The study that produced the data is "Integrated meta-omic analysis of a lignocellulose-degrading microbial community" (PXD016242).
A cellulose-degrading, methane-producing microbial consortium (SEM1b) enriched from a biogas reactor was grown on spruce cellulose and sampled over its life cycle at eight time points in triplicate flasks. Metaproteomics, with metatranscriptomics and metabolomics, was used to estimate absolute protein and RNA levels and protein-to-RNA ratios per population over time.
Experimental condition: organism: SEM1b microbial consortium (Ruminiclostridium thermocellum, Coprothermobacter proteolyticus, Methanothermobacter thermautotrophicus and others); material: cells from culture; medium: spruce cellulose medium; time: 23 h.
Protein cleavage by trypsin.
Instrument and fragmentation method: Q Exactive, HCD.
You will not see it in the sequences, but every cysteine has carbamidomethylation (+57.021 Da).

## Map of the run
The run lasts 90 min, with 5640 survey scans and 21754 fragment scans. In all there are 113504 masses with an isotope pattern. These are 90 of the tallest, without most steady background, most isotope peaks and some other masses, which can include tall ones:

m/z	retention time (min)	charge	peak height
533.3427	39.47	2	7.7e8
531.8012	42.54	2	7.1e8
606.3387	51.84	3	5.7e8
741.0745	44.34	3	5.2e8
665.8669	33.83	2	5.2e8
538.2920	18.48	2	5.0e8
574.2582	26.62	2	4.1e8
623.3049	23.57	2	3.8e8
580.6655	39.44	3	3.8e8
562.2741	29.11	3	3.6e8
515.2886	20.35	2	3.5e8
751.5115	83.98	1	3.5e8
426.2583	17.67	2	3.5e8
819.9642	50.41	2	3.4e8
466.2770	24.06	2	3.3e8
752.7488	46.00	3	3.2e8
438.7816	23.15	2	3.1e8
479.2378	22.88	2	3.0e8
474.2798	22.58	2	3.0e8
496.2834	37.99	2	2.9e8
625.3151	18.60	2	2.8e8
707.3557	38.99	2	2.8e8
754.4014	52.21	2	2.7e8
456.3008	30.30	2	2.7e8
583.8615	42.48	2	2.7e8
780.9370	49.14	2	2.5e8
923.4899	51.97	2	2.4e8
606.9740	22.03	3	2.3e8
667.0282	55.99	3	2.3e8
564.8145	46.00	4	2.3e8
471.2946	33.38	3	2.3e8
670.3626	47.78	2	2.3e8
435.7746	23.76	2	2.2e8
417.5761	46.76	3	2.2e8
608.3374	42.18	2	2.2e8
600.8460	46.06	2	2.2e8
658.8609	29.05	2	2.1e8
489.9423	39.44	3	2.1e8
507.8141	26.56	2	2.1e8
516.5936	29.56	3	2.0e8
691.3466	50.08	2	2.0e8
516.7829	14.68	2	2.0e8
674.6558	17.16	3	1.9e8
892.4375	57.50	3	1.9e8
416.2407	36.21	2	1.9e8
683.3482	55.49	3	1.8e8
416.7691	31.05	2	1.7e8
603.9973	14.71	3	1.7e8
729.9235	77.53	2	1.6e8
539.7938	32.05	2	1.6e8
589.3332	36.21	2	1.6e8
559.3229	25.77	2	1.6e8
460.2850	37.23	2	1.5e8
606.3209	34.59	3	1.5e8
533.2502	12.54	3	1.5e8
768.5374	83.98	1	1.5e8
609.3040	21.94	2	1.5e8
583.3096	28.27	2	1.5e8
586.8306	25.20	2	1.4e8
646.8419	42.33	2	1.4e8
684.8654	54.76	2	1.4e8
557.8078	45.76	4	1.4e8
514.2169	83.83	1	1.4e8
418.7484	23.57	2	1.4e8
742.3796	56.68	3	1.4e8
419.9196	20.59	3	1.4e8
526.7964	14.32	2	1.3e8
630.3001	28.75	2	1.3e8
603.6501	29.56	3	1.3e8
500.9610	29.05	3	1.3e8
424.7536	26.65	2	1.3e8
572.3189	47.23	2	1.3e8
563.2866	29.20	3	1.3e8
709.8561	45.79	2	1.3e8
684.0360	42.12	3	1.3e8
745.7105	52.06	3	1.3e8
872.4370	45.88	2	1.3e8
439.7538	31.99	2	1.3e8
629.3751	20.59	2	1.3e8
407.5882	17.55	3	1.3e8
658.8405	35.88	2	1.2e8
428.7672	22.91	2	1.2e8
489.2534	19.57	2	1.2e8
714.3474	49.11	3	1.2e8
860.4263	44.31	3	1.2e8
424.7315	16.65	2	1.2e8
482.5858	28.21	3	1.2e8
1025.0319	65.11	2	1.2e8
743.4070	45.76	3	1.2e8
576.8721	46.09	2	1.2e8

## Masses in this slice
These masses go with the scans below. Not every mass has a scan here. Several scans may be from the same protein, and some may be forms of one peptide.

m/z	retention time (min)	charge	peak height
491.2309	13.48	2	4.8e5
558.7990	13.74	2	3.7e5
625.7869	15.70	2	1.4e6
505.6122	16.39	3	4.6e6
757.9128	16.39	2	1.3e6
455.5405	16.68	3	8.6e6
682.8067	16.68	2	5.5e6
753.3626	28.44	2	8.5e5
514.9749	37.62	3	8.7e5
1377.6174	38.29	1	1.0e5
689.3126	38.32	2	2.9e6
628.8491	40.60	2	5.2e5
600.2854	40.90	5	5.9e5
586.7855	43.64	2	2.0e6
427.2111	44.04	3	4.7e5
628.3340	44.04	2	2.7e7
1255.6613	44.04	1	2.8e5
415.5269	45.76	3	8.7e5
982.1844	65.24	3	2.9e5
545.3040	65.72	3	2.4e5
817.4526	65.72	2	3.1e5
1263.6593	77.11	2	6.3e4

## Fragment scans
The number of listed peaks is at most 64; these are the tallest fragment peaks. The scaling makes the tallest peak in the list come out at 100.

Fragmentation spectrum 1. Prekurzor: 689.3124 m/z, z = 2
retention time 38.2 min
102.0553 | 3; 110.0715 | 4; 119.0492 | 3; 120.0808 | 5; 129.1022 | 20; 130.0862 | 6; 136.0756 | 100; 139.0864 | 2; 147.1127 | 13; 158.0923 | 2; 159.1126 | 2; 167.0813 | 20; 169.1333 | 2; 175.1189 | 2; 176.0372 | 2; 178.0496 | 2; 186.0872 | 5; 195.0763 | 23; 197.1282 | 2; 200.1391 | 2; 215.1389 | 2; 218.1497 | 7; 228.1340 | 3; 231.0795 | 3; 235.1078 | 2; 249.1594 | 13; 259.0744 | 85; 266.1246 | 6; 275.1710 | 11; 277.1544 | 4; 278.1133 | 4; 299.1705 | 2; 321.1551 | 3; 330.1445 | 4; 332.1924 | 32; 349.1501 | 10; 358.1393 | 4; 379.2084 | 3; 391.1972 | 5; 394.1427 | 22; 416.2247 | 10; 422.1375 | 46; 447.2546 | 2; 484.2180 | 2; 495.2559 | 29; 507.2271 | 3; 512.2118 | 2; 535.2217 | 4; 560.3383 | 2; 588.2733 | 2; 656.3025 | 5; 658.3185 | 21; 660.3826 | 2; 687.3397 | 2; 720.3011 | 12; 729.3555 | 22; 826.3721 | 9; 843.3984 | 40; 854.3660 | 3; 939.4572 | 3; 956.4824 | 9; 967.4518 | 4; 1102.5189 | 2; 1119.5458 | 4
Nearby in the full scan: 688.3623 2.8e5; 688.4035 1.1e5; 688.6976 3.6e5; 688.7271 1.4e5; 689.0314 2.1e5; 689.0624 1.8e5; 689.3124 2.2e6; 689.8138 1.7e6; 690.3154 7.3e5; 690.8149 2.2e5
Peak annotations:
ion	m/z
y1 +K	147.1127
y2 +A	218.1497
y3 +G	275.1710
y4 +G	332.1924
y5 +Y	495.2559
y6 +Y	658.3185
y7 +A	729.3555
y8 +N	843.3984
y9 +L	956.4824
y10 +Y	1119.5458
b2 +[-17.0265]-QM[+15.9949]	259.0744
b3 +Y	422.1375
b4 +L	535.2217
b6 +NA	720.3011
y1-H2O	129.1022
y1-NH3	130.0862
y2-H2O	200.1391
y8-NH3	826.3721
y9-NH3	939.4572
y10-NH3	1102.5189
b2-CH4SO	195.0763
b3-CH4SO	358.1393
b6-CH4SO	656.3025
a2	231.0795
a3	394.1427
a4	507.2271
internal NA-CO	158.0923
internal NA	186.0872
internal LN	228.1340
internal AY	235.1078
internal YL-CO	249.1594
internal YL	277.1544
internal YGG	278.1133
internal LNA	299.1705
internal NAY	349.1501
internal YLN	391.1972
internal NAYY	512.2118
Imm-Y	136.0756
Peptide call: [-17.0265]-QM[+15.9949]YLNAYYGGAK
Conf.: confident
Source protein: Aldehyde-alcohol dehydrogenase (Cthe_0423, A3DCI2, Acetivibrio thermocellus)

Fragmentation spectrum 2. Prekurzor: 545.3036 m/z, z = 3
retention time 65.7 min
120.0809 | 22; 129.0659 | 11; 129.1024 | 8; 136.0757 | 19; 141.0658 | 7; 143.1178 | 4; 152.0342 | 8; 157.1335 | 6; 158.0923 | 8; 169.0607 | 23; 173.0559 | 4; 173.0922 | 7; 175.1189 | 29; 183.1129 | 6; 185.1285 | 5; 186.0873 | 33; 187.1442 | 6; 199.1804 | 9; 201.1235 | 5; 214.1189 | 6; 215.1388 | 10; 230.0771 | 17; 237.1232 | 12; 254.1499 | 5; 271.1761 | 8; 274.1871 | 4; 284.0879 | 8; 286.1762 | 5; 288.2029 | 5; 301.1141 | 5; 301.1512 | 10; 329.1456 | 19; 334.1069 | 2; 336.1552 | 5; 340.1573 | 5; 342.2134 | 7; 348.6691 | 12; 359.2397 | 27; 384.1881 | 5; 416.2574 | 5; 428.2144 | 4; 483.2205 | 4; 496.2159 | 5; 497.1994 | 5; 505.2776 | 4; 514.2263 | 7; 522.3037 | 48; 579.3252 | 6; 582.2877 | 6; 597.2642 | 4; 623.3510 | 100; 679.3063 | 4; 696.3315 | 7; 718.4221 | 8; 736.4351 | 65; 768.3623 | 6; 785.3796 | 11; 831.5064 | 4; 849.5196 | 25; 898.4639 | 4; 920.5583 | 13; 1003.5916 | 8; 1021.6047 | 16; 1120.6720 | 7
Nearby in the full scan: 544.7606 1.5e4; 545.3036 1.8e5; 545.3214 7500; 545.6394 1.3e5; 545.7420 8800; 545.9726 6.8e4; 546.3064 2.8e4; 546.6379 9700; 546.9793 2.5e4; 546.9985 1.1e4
Peak annotations:
ion	m/z
y1 +R	175.1189
y2 +L	288.2029
y3 +A	359.2397
y4 +Y	522.3037
y5 +T	623.3510
y6 +L	736.4351
y7 +L	849.5196
y8 +A	920.5583
y9 +T	1021.6047
y10 +V	1120.6720
b2 +GQ	186.0873
b3 +D	301.1141
b6 +GGV	514.2263
b9 +VTA	785.3796
b10 +L	898.4639
y2-NH3	271.1761
y3-NH3	342.2134
y4-NH3	505.2776
y6-H2O	718.4221
y7-H2O	831.5064
y7-H2O 2+	416.2574
y9-H2O	1003.5916
b2-NH3	169.0607
b3-NH3	284.0879
b6-H2O	496.2159
b6-NH3	497.1994
b8-H2O	696.3315
a2	158.0923
internal AL-CO	157.1335
internal DG	173.0559
internal TA	173.0922
internal VT-H2O	183.1129
internal AL	185.1285
internal LT-CO	187.1442
internal VT	201.1235
internal GGV	214.1189
internal LT	215.1388
internal DGG	230.0771
internal TAL	286.1762
internal DGGV	329.1456
internal TYA	336.1552
Imm-Y	136.0757
Peptide call: GQDGGVVTALLTYALR
Conf.: confident
Source protein: 4Fe-4S binding protein (HA285_02875, A0A7J4MV37, Methanothermobacter thermautotrophicus)

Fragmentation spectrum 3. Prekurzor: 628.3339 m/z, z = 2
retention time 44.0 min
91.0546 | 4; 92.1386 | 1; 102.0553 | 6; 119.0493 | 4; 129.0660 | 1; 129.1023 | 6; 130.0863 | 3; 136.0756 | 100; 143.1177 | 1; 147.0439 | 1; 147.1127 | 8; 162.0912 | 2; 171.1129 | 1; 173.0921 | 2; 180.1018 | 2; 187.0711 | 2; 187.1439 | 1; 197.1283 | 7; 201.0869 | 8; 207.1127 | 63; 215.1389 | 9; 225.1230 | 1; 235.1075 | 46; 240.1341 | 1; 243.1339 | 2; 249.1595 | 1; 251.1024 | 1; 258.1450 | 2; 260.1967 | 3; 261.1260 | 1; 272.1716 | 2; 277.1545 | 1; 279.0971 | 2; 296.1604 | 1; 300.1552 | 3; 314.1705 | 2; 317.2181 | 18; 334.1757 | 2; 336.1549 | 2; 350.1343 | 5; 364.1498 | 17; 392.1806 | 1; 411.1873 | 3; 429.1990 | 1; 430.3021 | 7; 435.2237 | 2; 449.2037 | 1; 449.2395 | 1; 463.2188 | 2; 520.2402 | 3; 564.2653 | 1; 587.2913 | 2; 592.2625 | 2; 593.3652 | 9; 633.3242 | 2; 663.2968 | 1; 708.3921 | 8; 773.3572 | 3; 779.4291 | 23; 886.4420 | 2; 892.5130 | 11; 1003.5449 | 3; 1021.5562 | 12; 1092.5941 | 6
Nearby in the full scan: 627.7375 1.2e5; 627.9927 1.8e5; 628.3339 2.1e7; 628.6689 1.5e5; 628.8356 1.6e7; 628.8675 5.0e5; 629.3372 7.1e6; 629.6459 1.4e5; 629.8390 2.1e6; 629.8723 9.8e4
Peak annotations:
ion	m/z
y1 +K	147.1127
y2 +L	260.1967
y3 +G	317.2181
y4 +I	430.3021
y5 +Y	593.3652
y6 +D	708.3921
y7 +A	779.4291
y8 +I	892.5130
y9 +E	1021.5562
y10 +A	1092.5941
b2 +YA	235.1075
b3 +E	364.1498
b6 +IAD	663.2968
y1-H2O	129.1023
y1-NH3	130.0863
y9-H2O	1003.5449
a2	207.1127
a3	336.1549
internal IG-CO	143.1177
internal IG	171.1129
internal AE-CO	173.0921
internal AD	187.0711
internal AE	201.0869
internal EI-CO	215.1389
internal EI-H2O	225.1230
internal EI	243.1339
internal YI-CO	249.1595
internal DY-CO	251.1024
internal YI	277.1545
internal DY	279.0971
internal AEI-H2O	296.1604
internal IAD	300.1552
internal AEI	314.1705
internal YIG	334.1757
internal ADY	350.1343
internal DYI	392.1806
internal EIAD	429.1990
internal DYIG	449.2037
internal IADY	463.2188
Imm-E	102.0553
Imm-Y	136.0756
Peptide call: YAEIADYIGLK
Conf.: confident
Source protein: Aldehyde-alcohol dehydrogenase (Cthe_0423, A3DCI2, Acetivibrio thermocellus)
Another precursor seems to contribute: GVTLIADWEPR (2+, m/z 628.84): b3 258.1450, y2 272.1716, y4 587.2913, y6 773.3572, y7 886.4420

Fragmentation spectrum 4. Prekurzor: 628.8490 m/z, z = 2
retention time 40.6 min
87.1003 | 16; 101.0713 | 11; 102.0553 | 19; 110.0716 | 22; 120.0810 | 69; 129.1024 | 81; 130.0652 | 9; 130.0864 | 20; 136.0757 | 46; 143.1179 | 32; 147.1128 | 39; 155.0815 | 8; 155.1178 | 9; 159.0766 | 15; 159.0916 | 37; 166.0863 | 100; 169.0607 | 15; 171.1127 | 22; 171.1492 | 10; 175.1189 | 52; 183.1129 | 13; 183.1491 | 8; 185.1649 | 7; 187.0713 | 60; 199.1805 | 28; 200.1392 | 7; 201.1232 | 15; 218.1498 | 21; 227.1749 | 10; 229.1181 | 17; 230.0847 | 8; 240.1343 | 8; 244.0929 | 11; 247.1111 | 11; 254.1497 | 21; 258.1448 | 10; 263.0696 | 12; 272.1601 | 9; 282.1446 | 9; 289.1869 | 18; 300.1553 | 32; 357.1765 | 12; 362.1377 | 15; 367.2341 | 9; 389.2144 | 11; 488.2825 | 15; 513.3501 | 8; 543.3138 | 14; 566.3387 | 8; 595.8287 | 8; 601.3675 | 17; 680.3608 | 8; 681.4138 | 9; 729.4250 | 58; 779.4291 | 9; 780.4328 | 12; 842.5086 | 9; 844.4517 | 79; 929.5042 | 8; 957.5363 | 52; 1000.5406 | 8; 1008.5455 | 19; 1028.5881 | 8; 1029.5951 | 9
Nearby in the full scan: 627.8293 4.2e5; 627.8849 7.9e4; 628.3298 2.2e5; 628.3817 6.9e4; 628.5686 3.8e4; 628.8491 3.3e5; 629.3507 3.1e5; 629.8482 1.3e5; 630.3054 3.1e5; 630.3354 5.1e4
Peak annotations:
ion	m/z
y1 +R	175.1189
y3 +VD	389.2144
y4 +V	488.2825
y5 +L	601.3675
y7 +GA	729.4250
y8 +D	844.4517
y9 +I	957.5363
b2 +EG	187.0713
b3 +I	300.1553
b2-H2O	169.0607
b3-H2O	282.1446
a1	102.0553
a2	159.0766
a3	272.1601
internal DGA	244.0929
internal IDGA	357.1765
Peptide call: EGIIDGALVVDR
Conf.: confident
Source protein: 4Fe-4S binding protein (HA285_02875, A0A7J4MV37, Methanothermobacter thermautotrophicus)

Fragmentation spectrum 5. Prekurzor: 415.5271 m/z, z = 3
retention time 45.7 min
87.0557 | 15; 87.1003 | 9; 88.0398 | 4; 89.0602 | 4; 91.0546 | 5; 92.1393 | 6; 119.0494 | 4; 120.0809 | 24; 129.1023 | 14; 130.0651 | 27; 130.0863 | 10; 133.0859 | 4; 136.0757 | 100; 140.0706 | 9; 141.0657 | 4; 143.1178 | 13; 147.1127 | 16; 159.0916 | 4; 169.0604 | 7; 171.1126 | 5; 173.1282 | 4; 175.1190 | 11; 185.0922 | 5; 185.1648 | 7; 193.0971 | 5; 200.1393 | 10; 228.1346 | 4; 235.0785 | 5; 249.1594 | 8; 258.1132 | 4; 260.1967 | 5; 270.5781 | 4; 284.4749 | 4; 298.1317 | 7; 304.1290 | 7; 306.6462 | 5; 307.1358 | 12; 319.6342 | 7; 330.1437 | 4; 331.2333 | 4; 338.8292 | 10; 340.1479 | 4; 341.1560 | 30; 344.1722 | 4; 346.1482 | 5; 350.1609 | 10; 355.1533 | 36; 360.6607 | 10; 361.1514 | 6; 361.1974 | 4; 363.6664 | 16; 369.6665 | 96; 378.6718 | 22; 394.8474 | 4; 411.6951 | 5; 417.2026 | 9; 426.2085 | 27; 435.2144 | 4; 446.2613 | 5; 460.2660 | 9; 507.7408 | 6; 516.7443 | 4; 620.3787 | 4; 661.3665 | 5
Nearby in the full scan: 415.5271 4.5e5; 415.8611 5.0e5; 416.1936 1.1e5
Peak annotations: no assignments
Peptide call: not identified

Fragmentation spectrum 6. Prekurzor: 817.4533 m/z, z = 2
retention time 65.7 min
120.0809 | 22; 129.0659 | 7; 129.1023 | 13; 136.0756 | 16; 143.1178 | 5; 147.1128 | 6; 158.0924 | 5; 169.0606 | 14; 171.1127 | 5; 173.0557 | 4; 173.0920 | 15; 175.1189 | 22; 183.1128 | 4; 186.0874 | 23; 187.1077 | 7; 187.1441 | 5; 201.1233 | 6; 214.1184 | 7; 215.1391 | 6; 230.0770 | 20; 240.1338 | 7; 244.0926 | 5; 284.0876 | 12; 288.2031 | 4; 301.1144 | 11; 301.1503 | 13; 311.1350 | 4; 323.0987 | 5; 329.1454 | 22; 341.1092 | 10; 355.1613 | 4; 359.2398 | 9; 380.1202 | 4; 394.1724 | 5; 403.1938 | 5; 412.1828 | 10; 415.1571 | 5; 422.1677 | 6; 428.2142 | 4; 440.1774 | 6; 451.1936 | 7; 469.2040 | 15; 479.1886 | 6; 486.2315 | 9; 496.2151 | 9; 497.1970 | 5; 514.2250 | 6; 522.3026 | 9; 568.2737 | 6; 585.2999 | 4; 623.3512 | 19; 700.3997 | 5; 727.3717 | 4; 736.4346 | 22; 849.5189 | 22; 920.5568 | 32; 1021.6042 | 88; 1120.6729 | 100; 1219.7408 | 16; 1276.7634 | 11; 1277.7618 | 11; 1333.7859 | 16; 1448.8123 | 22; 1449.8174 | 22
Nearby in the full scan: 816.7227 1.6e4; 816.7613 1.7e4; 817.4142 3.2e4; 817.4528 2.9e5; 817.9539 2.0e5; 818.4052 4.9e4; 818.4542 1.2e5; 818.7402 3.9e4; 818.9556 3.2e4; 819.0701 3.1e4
Same neutral mass as scan 2, in a different charge state and at about the same time. Shared peaks include scan 2's y3, y4, y5, y6, y7, y8, y9 and y10.
Peak annotations:
ion	m/z
y1 +R	175.1189
y2 +L	288.2031
y3 +A	359.2398
y4 +Y	522.3026
y5 +T	623.3512
y6 +L	736.4346
y7 +L	849.5189
y8 +A	920.5568
y9 +T	1021.6042
y10 +V	1120.6729
y11 +V	1219.7408
y12 +G	1276.7634
y13 +G	1333.7859
y14 +D	1448.8123
b2 +GQ	186.0874
b3 +D	301.1144
b5 +GG	415.1571
b6 +V	514.2250
b2-NH3	169.0606
b3-NH3	284.0876
b4-NH3	341.1092
b6-H2O	496.2151
b6-NH3	497.1970
a2	158.0924
a6	486.2315
internal DG	173.0557
internal TA	173.0920
internal VT-H2O	183.1128
internal LT-CO	187.1441
internal VT	201.1233
internal GGV	214.1184
internal LT	215.1391
internal DGG	230.0770
internal QD	244.0926
internal DGGV	329.1454
Imm-Y	136.0756
y12 M+1	1277.7618
y14 M+1	1449.8174
Peptide call: GQDGGVVTALLTYALR
Conf.: confident
Source protein: 4Fe-4S binding protein (HA285_02875, A0A7J4MV37, Methanothermobacter thermautotrophicus)

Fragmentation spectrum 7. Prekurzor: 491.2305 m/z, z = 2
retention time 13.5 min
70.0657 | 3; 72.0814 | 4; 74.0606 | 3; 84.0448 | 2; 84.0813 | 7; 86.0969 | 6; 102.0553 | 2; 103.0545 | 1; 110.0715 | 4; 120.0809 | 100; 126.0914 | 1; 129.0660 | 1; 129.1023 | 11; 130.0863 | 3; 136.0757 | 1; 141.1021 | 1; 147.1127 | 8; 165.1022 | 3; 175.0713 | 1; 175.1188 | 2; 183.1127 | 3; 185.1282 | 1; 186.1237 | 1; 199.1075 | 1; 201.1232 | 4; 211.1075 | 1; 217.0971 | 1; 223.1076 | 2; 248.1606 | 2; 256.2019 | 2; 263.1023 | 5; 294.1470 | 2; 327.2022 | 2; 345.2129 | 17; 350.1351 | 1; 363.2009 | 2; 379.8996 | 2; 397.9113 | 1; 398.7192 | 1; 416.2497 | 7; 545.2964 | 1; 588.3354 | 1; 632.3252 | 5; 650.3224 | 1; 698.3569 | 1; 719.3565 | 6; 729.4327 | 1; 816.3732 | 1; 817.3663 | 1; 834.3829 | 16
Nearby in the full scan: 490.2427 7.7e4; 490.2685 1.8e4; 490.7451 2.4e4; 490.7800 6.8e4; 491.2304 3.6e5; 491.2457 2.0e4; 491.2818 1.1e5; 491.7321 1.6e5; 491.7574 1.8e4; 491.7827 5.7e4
Peak annotations:
ion	m/z
y1 +K	147.1127
y2 +T	248.1606
y3 +P	345.2129
y4 +A	416.2497
y5 +E	545.2964
y6 +S	632.3252
y7 +S	719.3565
y8 +N[+0.9840]	834.3829
b2 +FN[+0.9840]	263.1023
b3 +S	350.1351
y1-H2O	129.1023
y1-NH3	130.0863
y3-H2O	327.2022
y8-H2O	816.3732
internal SS	175.0713
internal PT	199.1075
Imm-P	70.0657
Imm-T	74.0606
Imm-E-H2O	84.0448
Imm-K-NH3	84.0813
Imm-E	102.0553
Imm-F	120.0809
Peptide call: FN[+0.9840]SSEAPTK
Conf.: confident
Source protein: Aldehyde-alcohol dehydrogenase (Cthe_0423, A3DCI2, Acetivibrio thermocellus)

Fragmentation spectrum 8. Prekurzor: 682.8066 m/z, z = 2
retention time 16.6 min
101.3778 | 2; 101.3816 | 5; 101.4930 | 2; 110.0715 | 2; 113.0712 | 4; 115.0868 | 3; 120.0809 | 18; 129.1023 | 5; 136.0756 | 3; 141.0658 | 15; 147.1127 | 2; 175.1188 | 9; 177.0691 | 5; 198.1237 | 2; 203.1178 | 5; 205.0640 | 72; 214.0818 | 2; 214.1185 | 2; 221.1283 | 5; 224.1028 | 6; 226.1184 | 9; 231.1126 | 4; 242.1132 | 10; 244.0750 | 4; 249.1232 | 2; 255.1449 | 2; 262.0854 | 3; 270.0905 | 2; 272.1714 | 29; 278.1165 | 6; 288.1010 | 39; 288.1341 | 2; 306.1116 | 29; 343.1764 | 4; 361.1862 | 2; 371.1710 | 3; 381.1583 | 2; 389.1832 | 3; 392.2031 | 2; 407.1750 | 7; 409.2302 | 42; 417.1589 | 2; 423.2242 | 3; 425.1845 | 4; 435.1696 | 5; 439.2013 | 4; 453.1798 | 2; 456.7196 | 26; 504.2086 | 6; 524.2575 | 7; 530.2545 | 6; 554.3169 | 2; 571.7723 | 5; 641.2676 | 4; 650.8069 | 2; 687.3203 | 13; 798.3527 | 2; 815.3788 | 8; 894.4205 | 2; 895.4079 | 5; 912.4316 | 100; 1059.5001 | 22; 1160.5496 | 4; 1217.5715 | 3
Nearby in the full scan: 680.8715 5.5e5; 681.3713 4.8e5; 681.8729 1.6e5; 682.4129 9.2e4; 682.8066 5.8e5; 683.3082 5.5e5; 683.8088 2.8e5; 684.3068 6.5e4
Peak annotations:
ion	m/z
y1 +R	175.1188
y2 +P	272.1714
y3 +H	409.2302
y4 +D	524.2575
y5 +Y	687.3203
y6 +Q	815.3788
y7 +P	912.4316
y7 2+	456.7196
y8 +F	1059.5001
y8 2+	530.2545
y9 +T	1160.5496
y10 +G	1217.5715
b2 +M[+15.9949]G	205.0640
b3 +T	306.1116
b4 +F	453.1798
y2-NH3	255.1449
y3-NH3	392.2031
y6-NH3	798.3527
y7-H2O	894.4205
y7-NH3	895.4079
y9-H2O 2+	571.7723
b2-CH4SO	141.0658
b3-CH4SO	242.1132
b3-H2O	288.1010
b4-CH4SO	389.1832
b4-H2O	435.1696
a2	177.0691
a3	278.1165
a4	425.1845
parent-CH4SO 2+	650.8069
internal PQ-CO	198.1237
internal TF-CO	221.1283
internal PQ	226.1184
internal TF-H2O	231.1126
internal TF	249.1232
internal PQYD	504.2086
internal PQYDH	641.2676
Imm-H	110.0715
Imm-F	120.0809
Imm-Y	136.0756
Peptide call: M[+15.9949]GTFPQYDHPR
Conf.: confident
Source protein: Aldehyde-alcohol dehydrogenase (Cthe_0423, A3DCI2, Acetivibrio thermocellus)

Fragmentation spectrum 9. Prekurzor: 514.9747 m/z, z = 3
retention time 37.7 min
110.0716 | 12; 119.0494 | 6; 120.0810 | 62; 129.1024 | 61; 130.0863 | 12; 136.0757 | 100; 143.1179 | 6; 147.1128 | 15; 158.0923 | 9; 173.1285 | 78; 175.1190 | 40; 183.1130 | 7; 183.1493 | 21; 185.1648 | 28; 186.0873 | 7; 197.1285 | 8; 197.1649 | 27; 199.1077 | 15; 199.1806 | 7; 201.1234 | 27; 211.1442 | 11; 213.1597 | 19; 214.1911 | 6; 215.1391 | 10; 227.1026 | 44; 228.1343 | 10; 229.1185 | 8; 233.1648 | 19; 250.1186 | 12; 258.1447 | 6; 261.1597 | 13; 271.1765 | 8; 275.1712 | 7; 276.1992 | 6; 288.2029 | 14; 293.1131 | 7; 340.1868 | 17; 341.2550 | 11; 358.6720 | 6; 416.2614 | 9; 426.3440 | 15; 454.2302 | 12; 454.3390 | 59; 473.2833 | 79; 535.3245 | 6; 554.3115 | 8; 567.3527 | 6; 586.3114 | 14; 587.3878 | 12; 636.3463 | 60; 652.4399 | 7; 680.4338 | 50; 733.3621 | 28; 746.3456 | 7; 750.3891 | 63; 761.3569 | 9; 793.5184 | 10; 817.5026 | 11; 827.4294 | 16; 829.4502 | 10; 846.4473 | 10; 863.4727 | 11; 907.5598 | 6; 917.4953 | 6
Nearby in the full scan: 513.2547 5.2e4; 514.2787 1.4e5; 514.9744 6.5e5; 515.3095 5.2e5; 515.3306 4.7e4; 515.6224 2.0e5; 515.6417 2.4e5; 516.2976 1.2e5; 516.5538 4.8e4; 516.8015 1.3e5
Peak annotations:
ion	m/z
y1 +R	175.1190
y2 +L	288.2029
y3 +Q	416.2614
y4 +G	473.2833
y5 +Y	636.3463
y6 +N	750.3891
y7 +I	863.4727
b3 +KIV	341.2550
b4 +I	454.3390
b5 2+ +P	276.1992
b6 +E	680.4338
b7 +I	793.5184
b8 +N	907.5598
y1-NH3	158.0923
y2-NH3	271.1765
y6-NH3	733.3621
y7-NH3	846.4473
a2	214.1911
a4	426.3440
a6	652.4399
internal IP-CO	183.1493
internal IV-CO	185.1648
internal GQ	186.0873
internal PE-CO	199.1077
internal IP	211.1442
internal IV	213.1597
internal PE	227.1026
internal IN	228.1343
internal IPE	340.1868
internal PEIN	454.2302
Imm-Y	136.0757
Peptide call: KIVIPEINYGQLR
Conf.: confident
Source protein: OorA subunit of 2-oxoglutarate:acceptor oxidoreductase (COPRO5265_1079, B5Y9E3, Coprothermobacter proteolyticus)

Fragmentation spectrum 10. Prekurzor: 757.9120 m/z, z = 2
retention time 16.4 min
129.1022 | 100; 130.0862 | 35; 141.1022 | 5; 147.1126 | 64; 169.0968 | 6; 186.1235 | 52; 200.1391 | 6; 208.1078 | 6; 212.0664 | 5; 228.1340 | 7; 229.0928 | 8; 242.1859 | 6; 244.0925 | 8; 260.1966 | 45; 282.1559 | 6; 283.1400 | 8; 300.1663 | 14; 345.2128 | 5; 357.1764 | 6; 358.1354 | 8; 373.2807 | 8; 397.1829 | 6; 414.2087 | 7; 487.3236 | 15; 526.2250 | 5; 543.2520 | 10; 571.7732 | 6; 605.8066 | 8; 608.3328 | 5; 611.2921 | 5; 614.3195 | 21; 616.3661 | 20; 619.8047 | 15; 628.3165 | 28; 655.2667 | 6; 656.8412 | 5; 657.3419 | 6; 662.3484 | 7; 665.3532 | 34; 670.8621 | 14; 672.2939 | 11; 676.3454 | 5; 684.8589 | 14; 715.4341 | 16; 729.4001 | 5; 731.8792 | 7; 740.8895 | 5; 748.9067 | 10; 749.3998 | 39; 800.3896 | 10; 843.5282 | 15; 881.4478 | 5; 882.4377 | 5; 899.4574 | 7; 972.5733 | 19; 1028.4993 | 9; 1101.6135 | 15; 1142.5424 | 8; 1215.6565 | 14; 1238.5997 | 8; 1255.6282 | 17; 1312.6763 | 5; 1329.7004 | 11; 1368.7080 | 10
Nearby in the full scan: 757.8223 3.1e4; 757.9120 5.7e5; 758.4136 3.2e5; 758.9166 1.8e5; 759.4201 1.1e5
Peak annotations:
ion	m/z
y1 +K	147.1126
y2 +I	260.1966
y3 +L	373.2807
y4 +N	487.3236
y5 +E	616.3661
y6 +V	715.4341
y7 +K	843.5282
y8 +E	972.5733
y9 +E	1101.6135
y10 +N	1215.6565
y10 2+	608.3328
y11 +N	1329.7004
y11 2+	665.3532
y12 2+ +K	729.4001
b2 +GK	186.1235
b3 +N	300.1663
b4 +N	414.2087
b5 +E	543.2520
b6 +E	672.2939
b7 +K	800.3896
b8 +V	899.4574
b9 +E	1028.4993
b10 +N	1142.5424
b10 2+	571.7732
b11 +L	1255.6282
b11 2+	628.3165
b12 +I	1368.7080
b12 2+	684.8589
y1-H2O	129.1022
y1-NH3	130.0862
y2-H2O	242.1859
y11-NH3	1312.6763
y11-NH3 2+	656.8412
b2-NH3	169.0968
b3-H2O	282.1559
b3-NH3	283.1400
b4-NH3	397.1829
b5-NH3	526.2250
b6-NH3	655.2667
b8-H2O	881.4478
b8-NH3	882.4377
b11-NH3	1238.5997
b11-NH3 2+	619.8047
b12-NH3 2+	676.3454
parent-H2O 2+	748.9067
parent-NH3 2+	749.3998
internal NL-CO	200.1391
internal NL	228.1340
internal NN	229.0928
internal NE	244.0925
internal ENL	357.1764
internal NNE	358.1354
y11-NH3 2+ M+1	657.3419
Peptide call: GKNNEEKVENLIK
Conf.: confident
Source protein: Aldehyde-alcohol dehydrogenase (Cthe_0423, A3DCI2, Acetivibrio thermocellus)

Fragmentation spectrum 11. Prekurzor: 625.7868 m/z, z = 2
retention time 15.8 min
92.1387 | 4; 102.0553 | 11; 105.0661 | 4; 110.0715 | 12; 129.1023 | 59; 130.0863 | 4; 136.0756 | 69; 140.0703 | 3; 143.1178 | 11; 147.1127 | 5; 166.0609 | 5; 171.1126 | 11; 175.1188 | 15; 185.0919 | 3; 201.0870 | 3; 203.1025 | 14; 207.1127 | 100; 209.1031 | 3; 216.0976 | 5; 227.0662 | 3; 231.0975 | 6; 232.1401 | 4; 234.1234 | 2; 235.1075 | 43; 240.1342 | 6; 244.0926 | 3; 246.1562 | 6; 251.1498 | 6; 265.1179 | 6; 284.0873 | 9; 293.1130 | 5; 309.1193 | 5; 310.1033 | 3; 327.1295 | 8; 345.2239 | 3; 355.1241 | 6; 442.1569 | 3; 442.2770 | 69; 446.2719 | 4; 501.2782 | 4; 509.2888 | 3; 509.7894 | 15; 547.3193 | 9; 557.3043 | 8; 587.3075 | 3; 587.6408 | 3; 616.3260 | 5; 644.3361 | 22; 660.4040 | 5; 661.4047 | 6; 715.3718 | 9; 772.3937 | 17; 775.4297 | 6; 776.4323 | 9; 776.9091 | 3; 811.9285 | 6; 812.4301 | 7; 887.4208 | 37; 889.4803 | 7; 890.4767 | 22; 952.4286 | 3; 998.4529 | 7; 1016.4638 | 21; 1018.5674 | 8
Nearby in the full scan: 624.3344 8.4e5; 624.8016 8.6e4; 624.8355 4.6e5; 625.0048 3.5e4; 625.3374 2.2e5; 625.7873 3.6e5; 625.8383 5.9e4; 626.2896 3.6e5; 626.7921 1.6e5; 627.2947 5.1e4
Peak annotations:
ion	m/z
y1 +R	175.1188
y2 +A	246.1562
y3 +V	345.2239
y4 +P	442.2770
y5 +D	557.3043
y6 +S	644.3361
y7 +A	715.3718
y8 +G	772.3937
y9 +N[+0.9840]	887.4208
y10 +E	1016.4638
b2 +AY	235.1075
y10-H2O	998.4529
a2	207.1127
internal VA-CO	143.1178
internal VA	171.1126
internal GAS	216.0976
internal N[+0.9840]GA	244.0926
internal YE-CO	265.1179
internal YE	293.1130
Imm-E	102.0553
Imm-Y	136.0756
Peptide call: AYEN[+0.9840]GASDPVAR
Conf.: confident
Source protein: Aldehyde-alcohol dehydrogenase (Cthe_0423, A3DCI2, Acetivibrio thermocellus)

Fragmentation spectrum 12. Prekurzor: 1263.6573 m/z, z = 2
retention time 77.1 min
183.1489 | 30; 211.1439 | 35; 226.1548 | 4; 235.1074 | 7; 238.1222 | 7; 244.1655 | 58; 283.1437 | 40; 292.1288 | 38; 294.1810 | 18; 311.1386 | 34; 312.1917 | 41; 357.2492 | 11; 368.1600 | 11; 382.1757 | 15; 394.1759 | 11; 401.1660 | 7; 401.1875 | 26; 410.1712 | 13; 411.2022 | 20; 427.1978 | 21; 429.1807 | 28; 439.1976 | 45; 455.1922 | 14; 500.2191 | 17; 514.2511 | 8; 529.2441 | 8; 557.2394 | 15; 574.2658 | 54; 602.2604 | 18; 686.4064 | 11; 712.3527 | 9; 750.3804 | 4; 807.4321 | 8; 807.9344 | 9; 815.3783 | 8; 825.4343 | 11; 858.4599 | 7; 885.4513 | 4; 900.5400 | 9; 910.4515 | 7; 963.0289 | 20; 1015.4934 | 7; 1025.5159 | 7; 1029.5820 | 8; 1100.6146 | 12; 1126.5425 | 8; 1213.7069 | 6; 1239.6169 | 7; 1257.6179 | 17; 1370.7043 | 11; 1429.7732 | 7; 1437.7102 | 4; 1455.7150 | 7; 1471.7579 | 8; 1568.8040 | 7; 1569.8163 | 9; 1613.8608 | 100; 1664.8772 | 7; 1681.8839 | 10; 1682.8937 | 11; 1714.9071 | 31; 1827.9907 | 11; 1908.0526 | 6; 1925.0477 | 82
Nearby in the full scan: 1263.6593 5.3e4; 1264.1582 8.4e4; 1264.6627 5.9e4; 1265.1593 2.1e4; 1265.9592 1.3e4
Peak annotations:
ion	m/z
y2 +PK	244.1655
y3 +L	357.2492
y6 +SEL	686.4064
y8 +TL	900.5400
y9 +E	1029.5820
y10 +A	1100.6146
y11 +I	1213.7069
y13 +SE	1429.7732
y15 +PS	1613.8608
y15 2+	807.4321
y16 +T	1714.9071
y17 +I	1827.9907
y18 +P	1925.0477
y18 2+	963.0289
b2 +FY	311.1386
b3 +A	382.1757
b4 +G	439.1976
b5 +Y	602.2604
y2-H2O	226.1548
a2	283.1437
a4	411.2022
a5	574.2658
internal PI-CO	183.1489
internal PI	211.1439
internal YA	235.1074
internal YAG	292.1288
internal PIT-H2O	294.1810
internal PIT	312.1917
internal PSSE	401.1660
internal YAGY	455.1922
internal PSSEI	514.2511
y15 2+ M+1	807.9344
Peptide call: FYAGYPITPSSEIAETLSELLPK
Conf.: confident
Source protein: OorA subunit of 2-oxoglutarate:acceptor oxidoreductase (COPRO5265_1079, B5Y9E3, Coprothermobacter proteolyticus)

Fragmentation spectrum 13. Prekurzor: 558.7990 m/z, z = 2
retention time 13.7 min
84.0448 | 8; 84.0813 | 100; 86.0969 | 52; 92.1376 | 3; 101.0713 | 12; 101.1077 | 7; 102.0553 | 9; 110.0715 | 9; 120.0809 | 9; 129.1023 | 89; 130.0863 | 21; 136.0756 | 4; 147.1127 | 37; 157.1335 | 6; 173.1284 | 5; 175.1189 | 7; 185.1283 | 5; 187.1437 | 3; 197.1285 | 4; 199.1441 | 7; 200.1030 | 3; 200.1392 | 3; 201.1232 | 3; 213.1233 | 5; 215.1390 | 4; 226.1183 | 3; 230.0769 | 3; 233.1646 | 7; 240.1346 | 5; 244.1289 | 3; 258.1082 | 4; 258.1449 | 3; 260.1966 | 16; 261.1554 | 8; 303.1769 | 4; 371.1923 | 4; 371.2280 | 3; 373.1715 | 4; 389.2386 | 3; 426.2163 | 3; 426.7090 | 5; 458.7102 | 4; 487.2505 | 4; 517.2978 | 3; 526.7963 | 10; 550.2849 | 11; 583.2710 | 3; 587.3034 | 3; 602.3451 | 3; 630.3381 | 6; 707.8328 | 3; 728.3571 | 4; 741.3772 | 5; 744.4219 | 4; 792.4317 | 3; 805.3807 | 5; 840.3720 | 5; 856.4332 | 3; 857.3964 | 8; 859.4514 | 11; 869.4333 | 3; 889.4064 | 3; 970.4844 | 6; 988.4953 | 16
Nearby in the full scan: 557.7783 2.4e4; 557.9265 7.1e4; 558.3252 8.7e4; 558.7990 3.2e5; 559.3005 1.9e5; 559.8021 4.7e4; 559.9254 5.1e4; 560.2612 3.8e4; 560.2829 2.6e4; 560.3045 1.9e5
Peak annotations:
ion	m/z
y1 +K	147.1127
y2 +I	260.1966
y3 +E	389.2386
y4 +Q	517.2978
y6 +NL	744.4219
y7 +D	859.4514
y8 +E	988.4953
b2 +KE	258.1449
b3 +D	373.1715
b6 +NLQ	728.3571
b7 +E	857.3964
b8 +I	970.4844
y1-H2O	129.1023
y1-NH3	130.0863
y3-H2O	371.2280
b2-H2O	240.1346
b5-NH3	583.2710
b7-NH3	840.3720
a1	101.1077
parent-NH3 2+	550.2849
internal LQE	371.1923
Imm-E-H2O	84.0448
Imm-K-NH3	84.0813
Imm-L/I	86.0969
Imm-Q	101.0713
Imm-E	102.0553
Peptide call: KEDNLQEIK
Conf.: confident
Source protein: 4Fe-4S binding protein (HA285_02875, A0A7J4MV37, Methanothermobacter thermautotrophicus)

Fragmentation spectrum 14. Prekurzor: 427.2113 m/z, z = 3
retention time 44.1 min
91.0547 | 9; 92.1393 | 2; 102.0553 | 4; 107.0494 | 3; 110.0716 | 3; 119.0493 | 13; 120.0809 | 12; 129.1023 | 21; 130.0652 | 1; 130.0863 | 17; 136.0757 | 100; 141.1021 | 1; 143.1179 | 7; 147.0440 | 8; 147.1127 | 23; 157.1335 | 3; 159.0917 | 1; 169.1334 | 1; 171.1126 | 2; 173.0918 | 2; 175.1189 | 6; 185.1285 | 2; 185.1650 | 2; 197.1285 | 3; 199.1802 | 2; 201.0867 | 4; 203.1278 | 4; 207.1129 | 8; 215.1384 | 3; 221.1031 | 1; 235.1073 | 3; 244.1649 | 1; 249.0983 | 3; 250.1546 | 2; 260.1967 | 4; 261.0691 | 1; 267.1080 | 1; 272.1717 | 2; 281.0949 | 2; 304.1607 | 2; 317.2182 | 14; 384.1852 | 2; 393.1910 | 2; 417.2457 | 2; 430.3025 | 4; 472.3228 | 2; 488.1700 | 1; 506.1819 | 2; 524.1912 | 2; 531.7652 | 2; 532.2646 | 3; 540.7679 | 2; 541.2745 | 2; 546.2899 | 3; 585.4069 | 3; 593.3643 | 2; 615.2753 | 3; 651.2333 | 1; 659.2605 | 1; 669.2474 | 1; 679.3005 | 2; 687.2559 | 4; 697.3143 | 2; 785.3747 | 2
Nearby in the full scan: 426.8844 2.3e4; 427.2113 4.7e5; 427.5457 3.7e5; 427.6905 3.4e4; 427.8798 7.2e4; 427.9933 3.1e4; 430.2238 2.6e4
Relative to scan 3, this peptide measures about 23.96 Da heavier. Shared peaks include scan 3's b2, y1, y2, y3, y4 and y5. Shifted by that mass: that scan's b6 to 687.2559.
Peak annotations:
ion	m/z
y1 +K	147.1127
y2 +L	260.1967
y3 +G	317.2182
y4 +I	430.3025
y5 +Y	593.3643
b2 +YA	235.1073
b6	687.2559
y1-H2O	129.1023
y1-NH3	130.0863
y7-H2O	785.3747
y7-H2O 2+	393.1910
b6-H2O	669.2474
a2	207.1129
a6	659.2605
internal IG-CO	143.1179
internal IA-CO	157.1335
internal IG	171.1126
internal AE-CO	173.0918
internal IA	185.1285
internal AE	201.0867
Imm-E	102.0553
Imm-Y	136.0757
Peptide call: YAEIADYIGLK + an aluminium ion in place of three protons (+23.958 Da) (site open)
Conf.: fairly confident
Source protein: Aldehyde-alcohol dehydrogenase (Cthe_0423, A3DCI2, Acetivibrio thermocellus)

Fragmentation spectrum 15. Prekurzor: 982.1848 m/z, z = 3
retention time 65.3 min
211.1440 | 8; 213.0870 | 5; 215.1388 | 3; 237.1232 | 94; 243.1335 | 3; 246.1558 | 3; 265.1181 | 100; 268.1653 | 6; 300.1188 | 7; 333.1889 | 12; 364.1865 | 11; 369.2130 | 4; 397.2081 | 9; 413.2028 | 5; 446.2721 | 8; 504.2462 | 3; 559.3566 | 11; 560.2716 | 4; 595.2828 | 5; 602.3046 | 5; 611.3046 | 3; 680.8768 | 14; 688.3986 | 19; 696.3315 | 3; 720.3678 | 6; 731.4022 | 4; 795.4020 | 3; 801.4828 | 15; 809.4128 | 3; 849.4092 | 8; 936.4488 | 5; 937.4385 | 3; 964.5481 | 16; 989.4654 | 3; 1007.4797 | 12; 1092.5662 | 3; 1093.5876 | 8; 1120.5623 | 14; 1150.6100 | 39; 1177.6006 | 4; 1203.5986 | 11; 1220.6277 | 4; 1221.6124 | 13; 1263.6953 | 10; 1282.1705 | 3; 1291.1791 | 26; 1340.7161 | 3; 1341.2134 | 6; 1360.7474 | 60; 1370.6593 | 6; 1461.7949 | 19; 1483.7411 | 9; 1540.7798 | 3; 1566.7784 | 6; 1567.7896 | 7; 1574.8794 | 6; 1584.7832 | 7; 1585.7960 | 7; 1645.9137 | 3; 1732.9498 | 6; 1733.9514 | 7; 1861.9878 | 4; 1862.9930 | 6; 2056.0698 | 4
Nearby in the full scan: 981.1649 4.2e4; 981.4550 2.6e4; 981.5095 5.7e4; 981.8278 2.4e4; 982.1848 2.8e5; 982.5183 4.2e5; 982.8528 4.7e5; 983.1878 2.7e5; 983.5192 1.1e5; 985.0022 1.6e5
Peak annotations: no assignments
Peptide call: no reliable match

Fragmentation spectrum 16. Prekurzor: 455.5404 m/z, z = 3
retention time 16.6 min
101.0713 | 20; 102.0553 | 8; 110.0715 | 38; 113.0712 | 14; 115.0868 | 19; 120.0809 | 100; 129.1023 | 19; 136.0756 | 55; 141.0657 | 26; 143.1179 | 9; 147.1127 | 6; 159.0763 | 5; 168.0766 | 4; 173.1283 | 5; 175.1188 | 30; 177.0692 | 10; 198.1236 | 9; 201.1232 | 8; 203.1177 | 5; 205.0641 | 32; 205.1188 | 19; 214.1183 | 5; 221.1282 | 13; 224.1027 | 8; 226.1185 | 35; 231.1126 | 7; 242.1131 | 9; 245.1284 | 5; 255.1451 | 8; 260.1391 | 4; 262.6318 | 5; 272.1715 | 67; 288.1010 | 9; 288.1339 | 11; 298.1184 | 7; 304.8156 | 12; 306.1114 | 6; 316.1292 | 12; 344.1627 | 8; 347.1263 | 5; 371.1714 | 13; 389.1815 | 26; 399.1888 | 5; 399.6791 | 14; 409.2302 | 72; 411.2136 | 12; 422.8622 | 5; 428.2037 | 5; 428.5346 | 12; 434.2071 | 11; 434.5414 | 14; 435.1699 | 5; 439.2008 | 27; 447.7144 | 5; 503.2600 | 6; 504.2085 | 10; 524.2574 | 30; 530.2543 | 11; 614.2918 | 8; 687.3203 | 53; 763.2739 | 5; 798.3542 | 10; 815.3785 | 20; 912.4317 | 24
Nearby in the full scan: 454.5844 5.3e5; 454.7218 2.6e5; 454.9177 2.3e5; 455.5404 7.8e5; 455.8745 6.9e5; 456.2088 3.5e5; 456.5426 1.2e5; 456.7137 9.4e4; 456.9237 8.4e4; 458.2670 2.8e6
The same neutral mass as scan 8, in a different charge state and at about the same time. The peaks in common include scan 8's y1, y2, y3, y4, y5, y6, y7 and y8 2+.
Peak annotations:
ion	m/z
y1 +R	175.1188
y2 +P	272.1715
y3 +H	409.2302
y3 2+	205.1188
y4 +D	524.2574
y4 2+	262.6318
y5 +Y	687.3203
y5 2+	344.1627
y6 +Q	815.3785
y7 +P	912.4317
y8 2+ +F	530.2543
b2 +M[+15.9949]G	205.0641
b3 +T	306.1114
y2-NH3	255.1451
y6-NH3	798.3542
y6-H2O 2+	399.1888
y6-NH3 2+	399.6791
y7-H2O 2+	447.7144
b2-CH4SO	141.0657
b3-CH4SO	242.1131
b3-H2O	288.1010
b4-CH4SO	389.1815
b4-H2O	435.1699
b6-CH4SO	614.2918
a2	177.0692
parent-CH4SO 3+	434.2071
internal GT	159.0763
internal PQ-CO	198.1236
internal PQ	226.1185
internal FP	245.1284
internal PQYD	504.2085
Imm-Q	101.0713
Imm-H	110.0715
Imm-F	120.0809
Imm-Y	136.0756
parent-CH4SO 3+ M+1	434.5414
Peptide call: M[+15.9949]GTFPQYDHPR
Conf.: confident
Source protein: Aldehyde-alcohol dehydrogenase (Cthe_0423, A3DCI2, Acetivibrio thermocellus)

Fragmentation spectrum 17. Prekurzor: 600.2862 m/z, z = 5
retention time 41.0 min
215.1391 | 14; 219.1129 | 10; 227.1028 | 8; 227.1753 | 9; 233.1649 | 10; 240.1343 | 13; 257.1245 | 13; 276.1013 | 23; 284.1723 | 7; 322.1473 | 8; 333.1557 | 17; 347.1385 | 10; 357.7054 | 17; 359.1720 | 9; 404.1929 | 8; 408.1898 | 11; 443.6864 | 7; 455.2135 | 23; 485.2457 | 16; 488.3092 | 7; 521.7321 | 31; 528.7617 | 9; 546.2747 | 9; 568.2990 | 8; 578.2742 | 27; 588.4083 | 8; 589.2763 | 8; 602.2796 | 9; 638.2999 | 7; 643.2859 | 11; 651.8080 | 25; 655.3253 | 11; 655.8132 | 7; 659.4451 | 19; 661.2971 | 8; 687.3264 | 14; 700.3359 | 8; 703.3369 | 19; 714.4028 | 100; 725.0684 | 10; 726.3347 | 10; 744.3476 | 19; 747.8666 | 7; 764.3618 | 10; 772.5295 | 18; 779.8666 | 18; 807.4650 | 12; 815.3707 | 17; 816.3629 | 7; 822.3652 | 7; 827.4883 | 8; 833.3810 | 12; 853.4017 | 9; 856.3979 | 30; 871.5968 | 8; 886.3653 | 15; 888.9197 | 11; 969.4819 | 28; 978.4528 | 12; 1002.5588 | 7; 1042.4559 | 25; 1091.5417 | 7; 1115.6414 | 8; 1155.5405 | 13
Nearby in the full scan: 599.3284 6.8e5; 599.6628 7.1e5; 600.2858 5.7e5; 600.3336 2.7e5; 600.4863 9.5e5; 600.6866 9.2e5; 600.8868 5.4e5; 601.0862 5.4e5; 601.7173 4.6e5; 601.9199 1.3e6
Peak annotations:
ion	m/z
y2 +HK	284.1723
y5 +SM[+15.9949]A	589.2763
y6 +H	726.3347
y7 +C	886.3653
y7 2+	443.6864
y9 +GV	1042.4559
y9 2+	521.7321
y10 +L	1155.5405
y10 2+	578.2742
y11 2+ +F	651.8080
y12 2+ +A	687.3264
y13 2+ +N	744.3476
y14 2+ +A	779.8666
y15 2+ +F	853.4017
y16 2+ +A	888.9197
y7-CH4SO	822.3652
y9-CH4SO	978.4528
y10-CH4SO	1091.5417
y10-CH4SO 2+	546.2747
y12-CH4SO 2+	655.3253
y14-CH4SO 2+	747.8666
b2-H2O	240.1343
b12-H2O 2+	602.2796
internal ANA	257.1245
internal FAN	333.1557
internal AFAN	404.1929
Peptide call: EKMANAATIAGM[+31.9898]AFANAFLGVCHSM[+15.9949]AHK
Conf.: doubtful
Other candidates: EKM[+31.9898]ANAATIAGMAFANAFLGVCHSM[+15.9949]AHK, doubtful
Source protein: Aldehyde-alcohol dehydrogenase (Cthe_0423, A3DCI2, Acetivibrio thermocellus), if the peptide is right

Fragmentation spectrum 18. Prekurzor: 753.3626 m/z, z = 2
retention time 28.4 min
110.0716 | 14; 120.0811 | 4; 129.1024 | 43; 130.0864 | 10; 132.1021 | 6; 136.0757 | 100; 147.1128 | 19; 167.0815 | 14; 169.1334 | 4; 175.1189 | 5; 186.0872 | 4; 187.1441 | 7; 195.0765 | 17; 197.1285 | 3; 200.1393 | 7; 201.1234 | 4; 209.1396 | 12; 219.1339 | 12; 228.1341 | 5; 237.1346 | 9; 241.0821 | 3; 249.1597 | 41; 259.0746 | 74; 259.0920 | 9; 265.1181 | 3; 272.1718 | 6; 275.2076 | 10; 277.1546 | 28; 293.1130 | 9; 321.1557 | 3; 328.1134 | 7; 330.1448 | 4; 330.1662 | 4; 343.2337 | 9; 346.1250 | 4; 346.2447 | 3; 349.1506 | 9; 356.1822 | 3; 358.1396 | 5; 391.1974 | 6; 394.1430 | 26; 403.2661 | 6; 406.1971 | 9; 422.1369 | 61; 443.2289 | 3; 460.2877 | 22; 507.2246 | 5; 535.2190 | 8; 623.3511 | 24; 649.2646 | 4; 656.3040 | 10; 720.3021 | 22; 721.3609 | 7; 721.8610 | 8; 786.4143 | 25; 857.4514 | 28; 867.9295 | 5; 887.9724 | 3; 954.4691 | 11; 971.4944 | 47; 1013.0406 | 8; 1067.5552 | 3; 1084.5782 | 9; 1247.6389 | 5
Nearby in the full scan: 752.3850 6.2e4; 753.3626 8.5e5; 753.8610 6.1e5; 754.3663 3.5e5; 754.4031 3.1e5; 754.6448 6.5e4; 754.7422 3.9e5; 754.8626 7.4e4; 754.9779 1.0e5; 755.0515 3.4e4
Relative to scan 1, the neutral mass is about 128.10 Da heavier. The peaks in common include that scan's b2, b3, b4, b6 and y1. Moved by the same mass: that scan's y2 to 346.2447 (y3 here), y3 to 403.2661 (y4 here), y4 to 460.2877 (y5 here), y5 to 623.3511 (y6 here), y6 to 786.4143 (y7 here).
Peak annotations:
ion	m/z
y1 +K	147.1128
y2 +K	275.2076
y3 +A	346.2447
y4 +G	403.2661
y5 +G	460.2877
y6 +Y	623.3511
y7 +Y	786.4143
y8 +A	857.4514
y9 +N	971.4944
y10 +L	1084.5782
y11 +Y	1247.6389
b2 +[-17.0265]-QM[+15.9949]	259.0746
b3 +Y	422.1369
b4 +L	535.2190
b5 +N	649.2646
b6 +A	720.3021
y1-H2O	129.1024
y1-NH3	130.0864
y9-NH3	954.4691
y10-NH3	1067.5552
b2-CH4SO	195.0765
b3-CH4SO	358.1396
b6-CH4SO	656.3040
a3	394.1430
a4	507.2246
parent-CH4SO 2+	721.3609
internal NA	186.0872
internal AK	200.1393
internal LN	228.1341
internal YL-CO	249.1597
internal YL	277.1546
internal NAY	349.1506
internal YLN	391.1974
Imm-Y	136.0757
parent-CH4SO 2+ M+1	721.8610
Peptide call: [-17.0265]-QM[+15.9949]YLNAYYGGAKK
Conf.: confident
Source protein: Aldehyde-alcohol dehydrogenase (Cthe_0423, A3DCI2, Acetivibrio thermocellus)

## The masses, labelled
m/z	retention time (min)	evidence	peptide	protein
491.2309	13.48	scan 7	FN[+0.9840]SSEAPTK	Aldehyde-alcohol dehydrogenase (A3DCI2)
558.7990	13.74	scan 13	KEDNLQEIK	4Fe-4S binding protein (A0A7J4MV37)
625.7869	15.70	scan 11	AYEN[+0.9840]GASDPVAR	Aldehyde-alcohol dehydrogenase (A3DCI2)
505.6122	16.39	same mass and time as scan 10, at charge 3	GKNNEEKVENLIK	Aldehyde-alcohol dehydrogenase (A3DCI2)
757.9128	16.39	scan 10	GKNNEEKVENLIK	Aldehyde-alcohol dehydrogenase (A3DCI2)
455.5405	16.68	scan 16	M[+15.9949]GTFPQYDHPR	Aldehyde-alcohol dehydrogenase (A3DCI2)
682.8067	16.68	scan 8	M[+15.9949]GTFPQYDHPR	Aldehyde-alcohol dehydrogenase (A3DCI2)
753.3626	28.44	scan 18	[-17.0265]-QM[+15.9949]YLNAYYGGAKK	Aldehyde-alcohol dehydrogenase (A3DCI2)
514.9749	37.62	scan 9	KIVIPEINYGQLR	OorA subunit of 2-oxoglutarate:acceptor oxidoreductase (B5Y9E3)
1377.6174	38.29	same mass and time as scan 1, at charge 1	[-17.0265]-QM[+15.9949]YLNAYYGGAK	Aldehyde-alcohol dehydrogenase (A3DCI2)
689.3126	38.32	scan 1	[-17.0265]-QM[+15.9949]YLNAYYGGAK	Aldehyde-alcohol dehydrogenase (A3DCI2)
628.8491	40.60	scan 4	EGIIDGALVVDR	4Fe-4S binding protein (A0A7J4MV37)
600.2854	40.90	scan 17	EKMANAATIAGM[+31.9898]AFANAFLGVCHSM[+15.9949]AHK (only a guess)	Aldehyde-alcohol dehydrogenase (A3DCI2), if the peptide is right
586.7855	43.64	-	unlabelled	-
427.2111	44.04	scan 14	YAEIADYIGLK plus an aluminium ion in place of three protons (+23.958 Da), site not determined	Aldehyde-alcohol dehydrogenase (A3DCI2)
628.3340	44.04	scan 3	YAEIADYIGLK	Aldehyde-alcohol dehydrogenase (A3DCI2)
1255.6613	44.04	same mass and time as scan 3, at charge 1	YAEIADYIGLK	Aldehyde-alcohol dehydrogenase (A3DCI2)
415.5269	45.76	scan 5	unlabelled	-
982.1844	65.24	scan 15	unlabelled	-
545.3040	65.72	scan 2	GQDGGVVTALLTYALR	4Fe-4S binding protein (A0A7J4MV37)
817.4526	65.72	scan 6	GQDGGVVTALLTYALR	4Fe-4S binding protein (A0A7J4MV37)
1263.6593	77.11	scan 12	FYAGYPITPSSEIAETLSELLPK	OorA subunit of 2-oxoglutarate:acceptor oxidoreductase (B5Y9E3)

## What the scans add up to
- Scans 1, 3, 7, 8, 10, 11, 14, 16 and 18: 7 peptides of Aldehyde-alcohol dehydrogenase (Cthe_0423, A3DCI2, Acetivibrio thermocellus). These scans cover residues 696-707, 758-777, 782-805 and 861-873 of its 873 residues. Scan 17 may belong here too.
- Scans 2, 4, 6 and 13: 3 peptides of 4Fe-4S binding protein (HA285_02875, A0A7J4MV37, Methanothermobacter thermautotrophicus). These scans cover residues 163-171 and 287-314 of its 352 residues.
- Scans 9 and 12: 2 peptides of OorA subunit of 2-oxoglutarate:acceptor oxidoreductase (COPRO5265_1079, B5Y9E3, Coprothermobacter proteolyticus). These scans cover residues 22-44 and 325-337 of its 374 residues.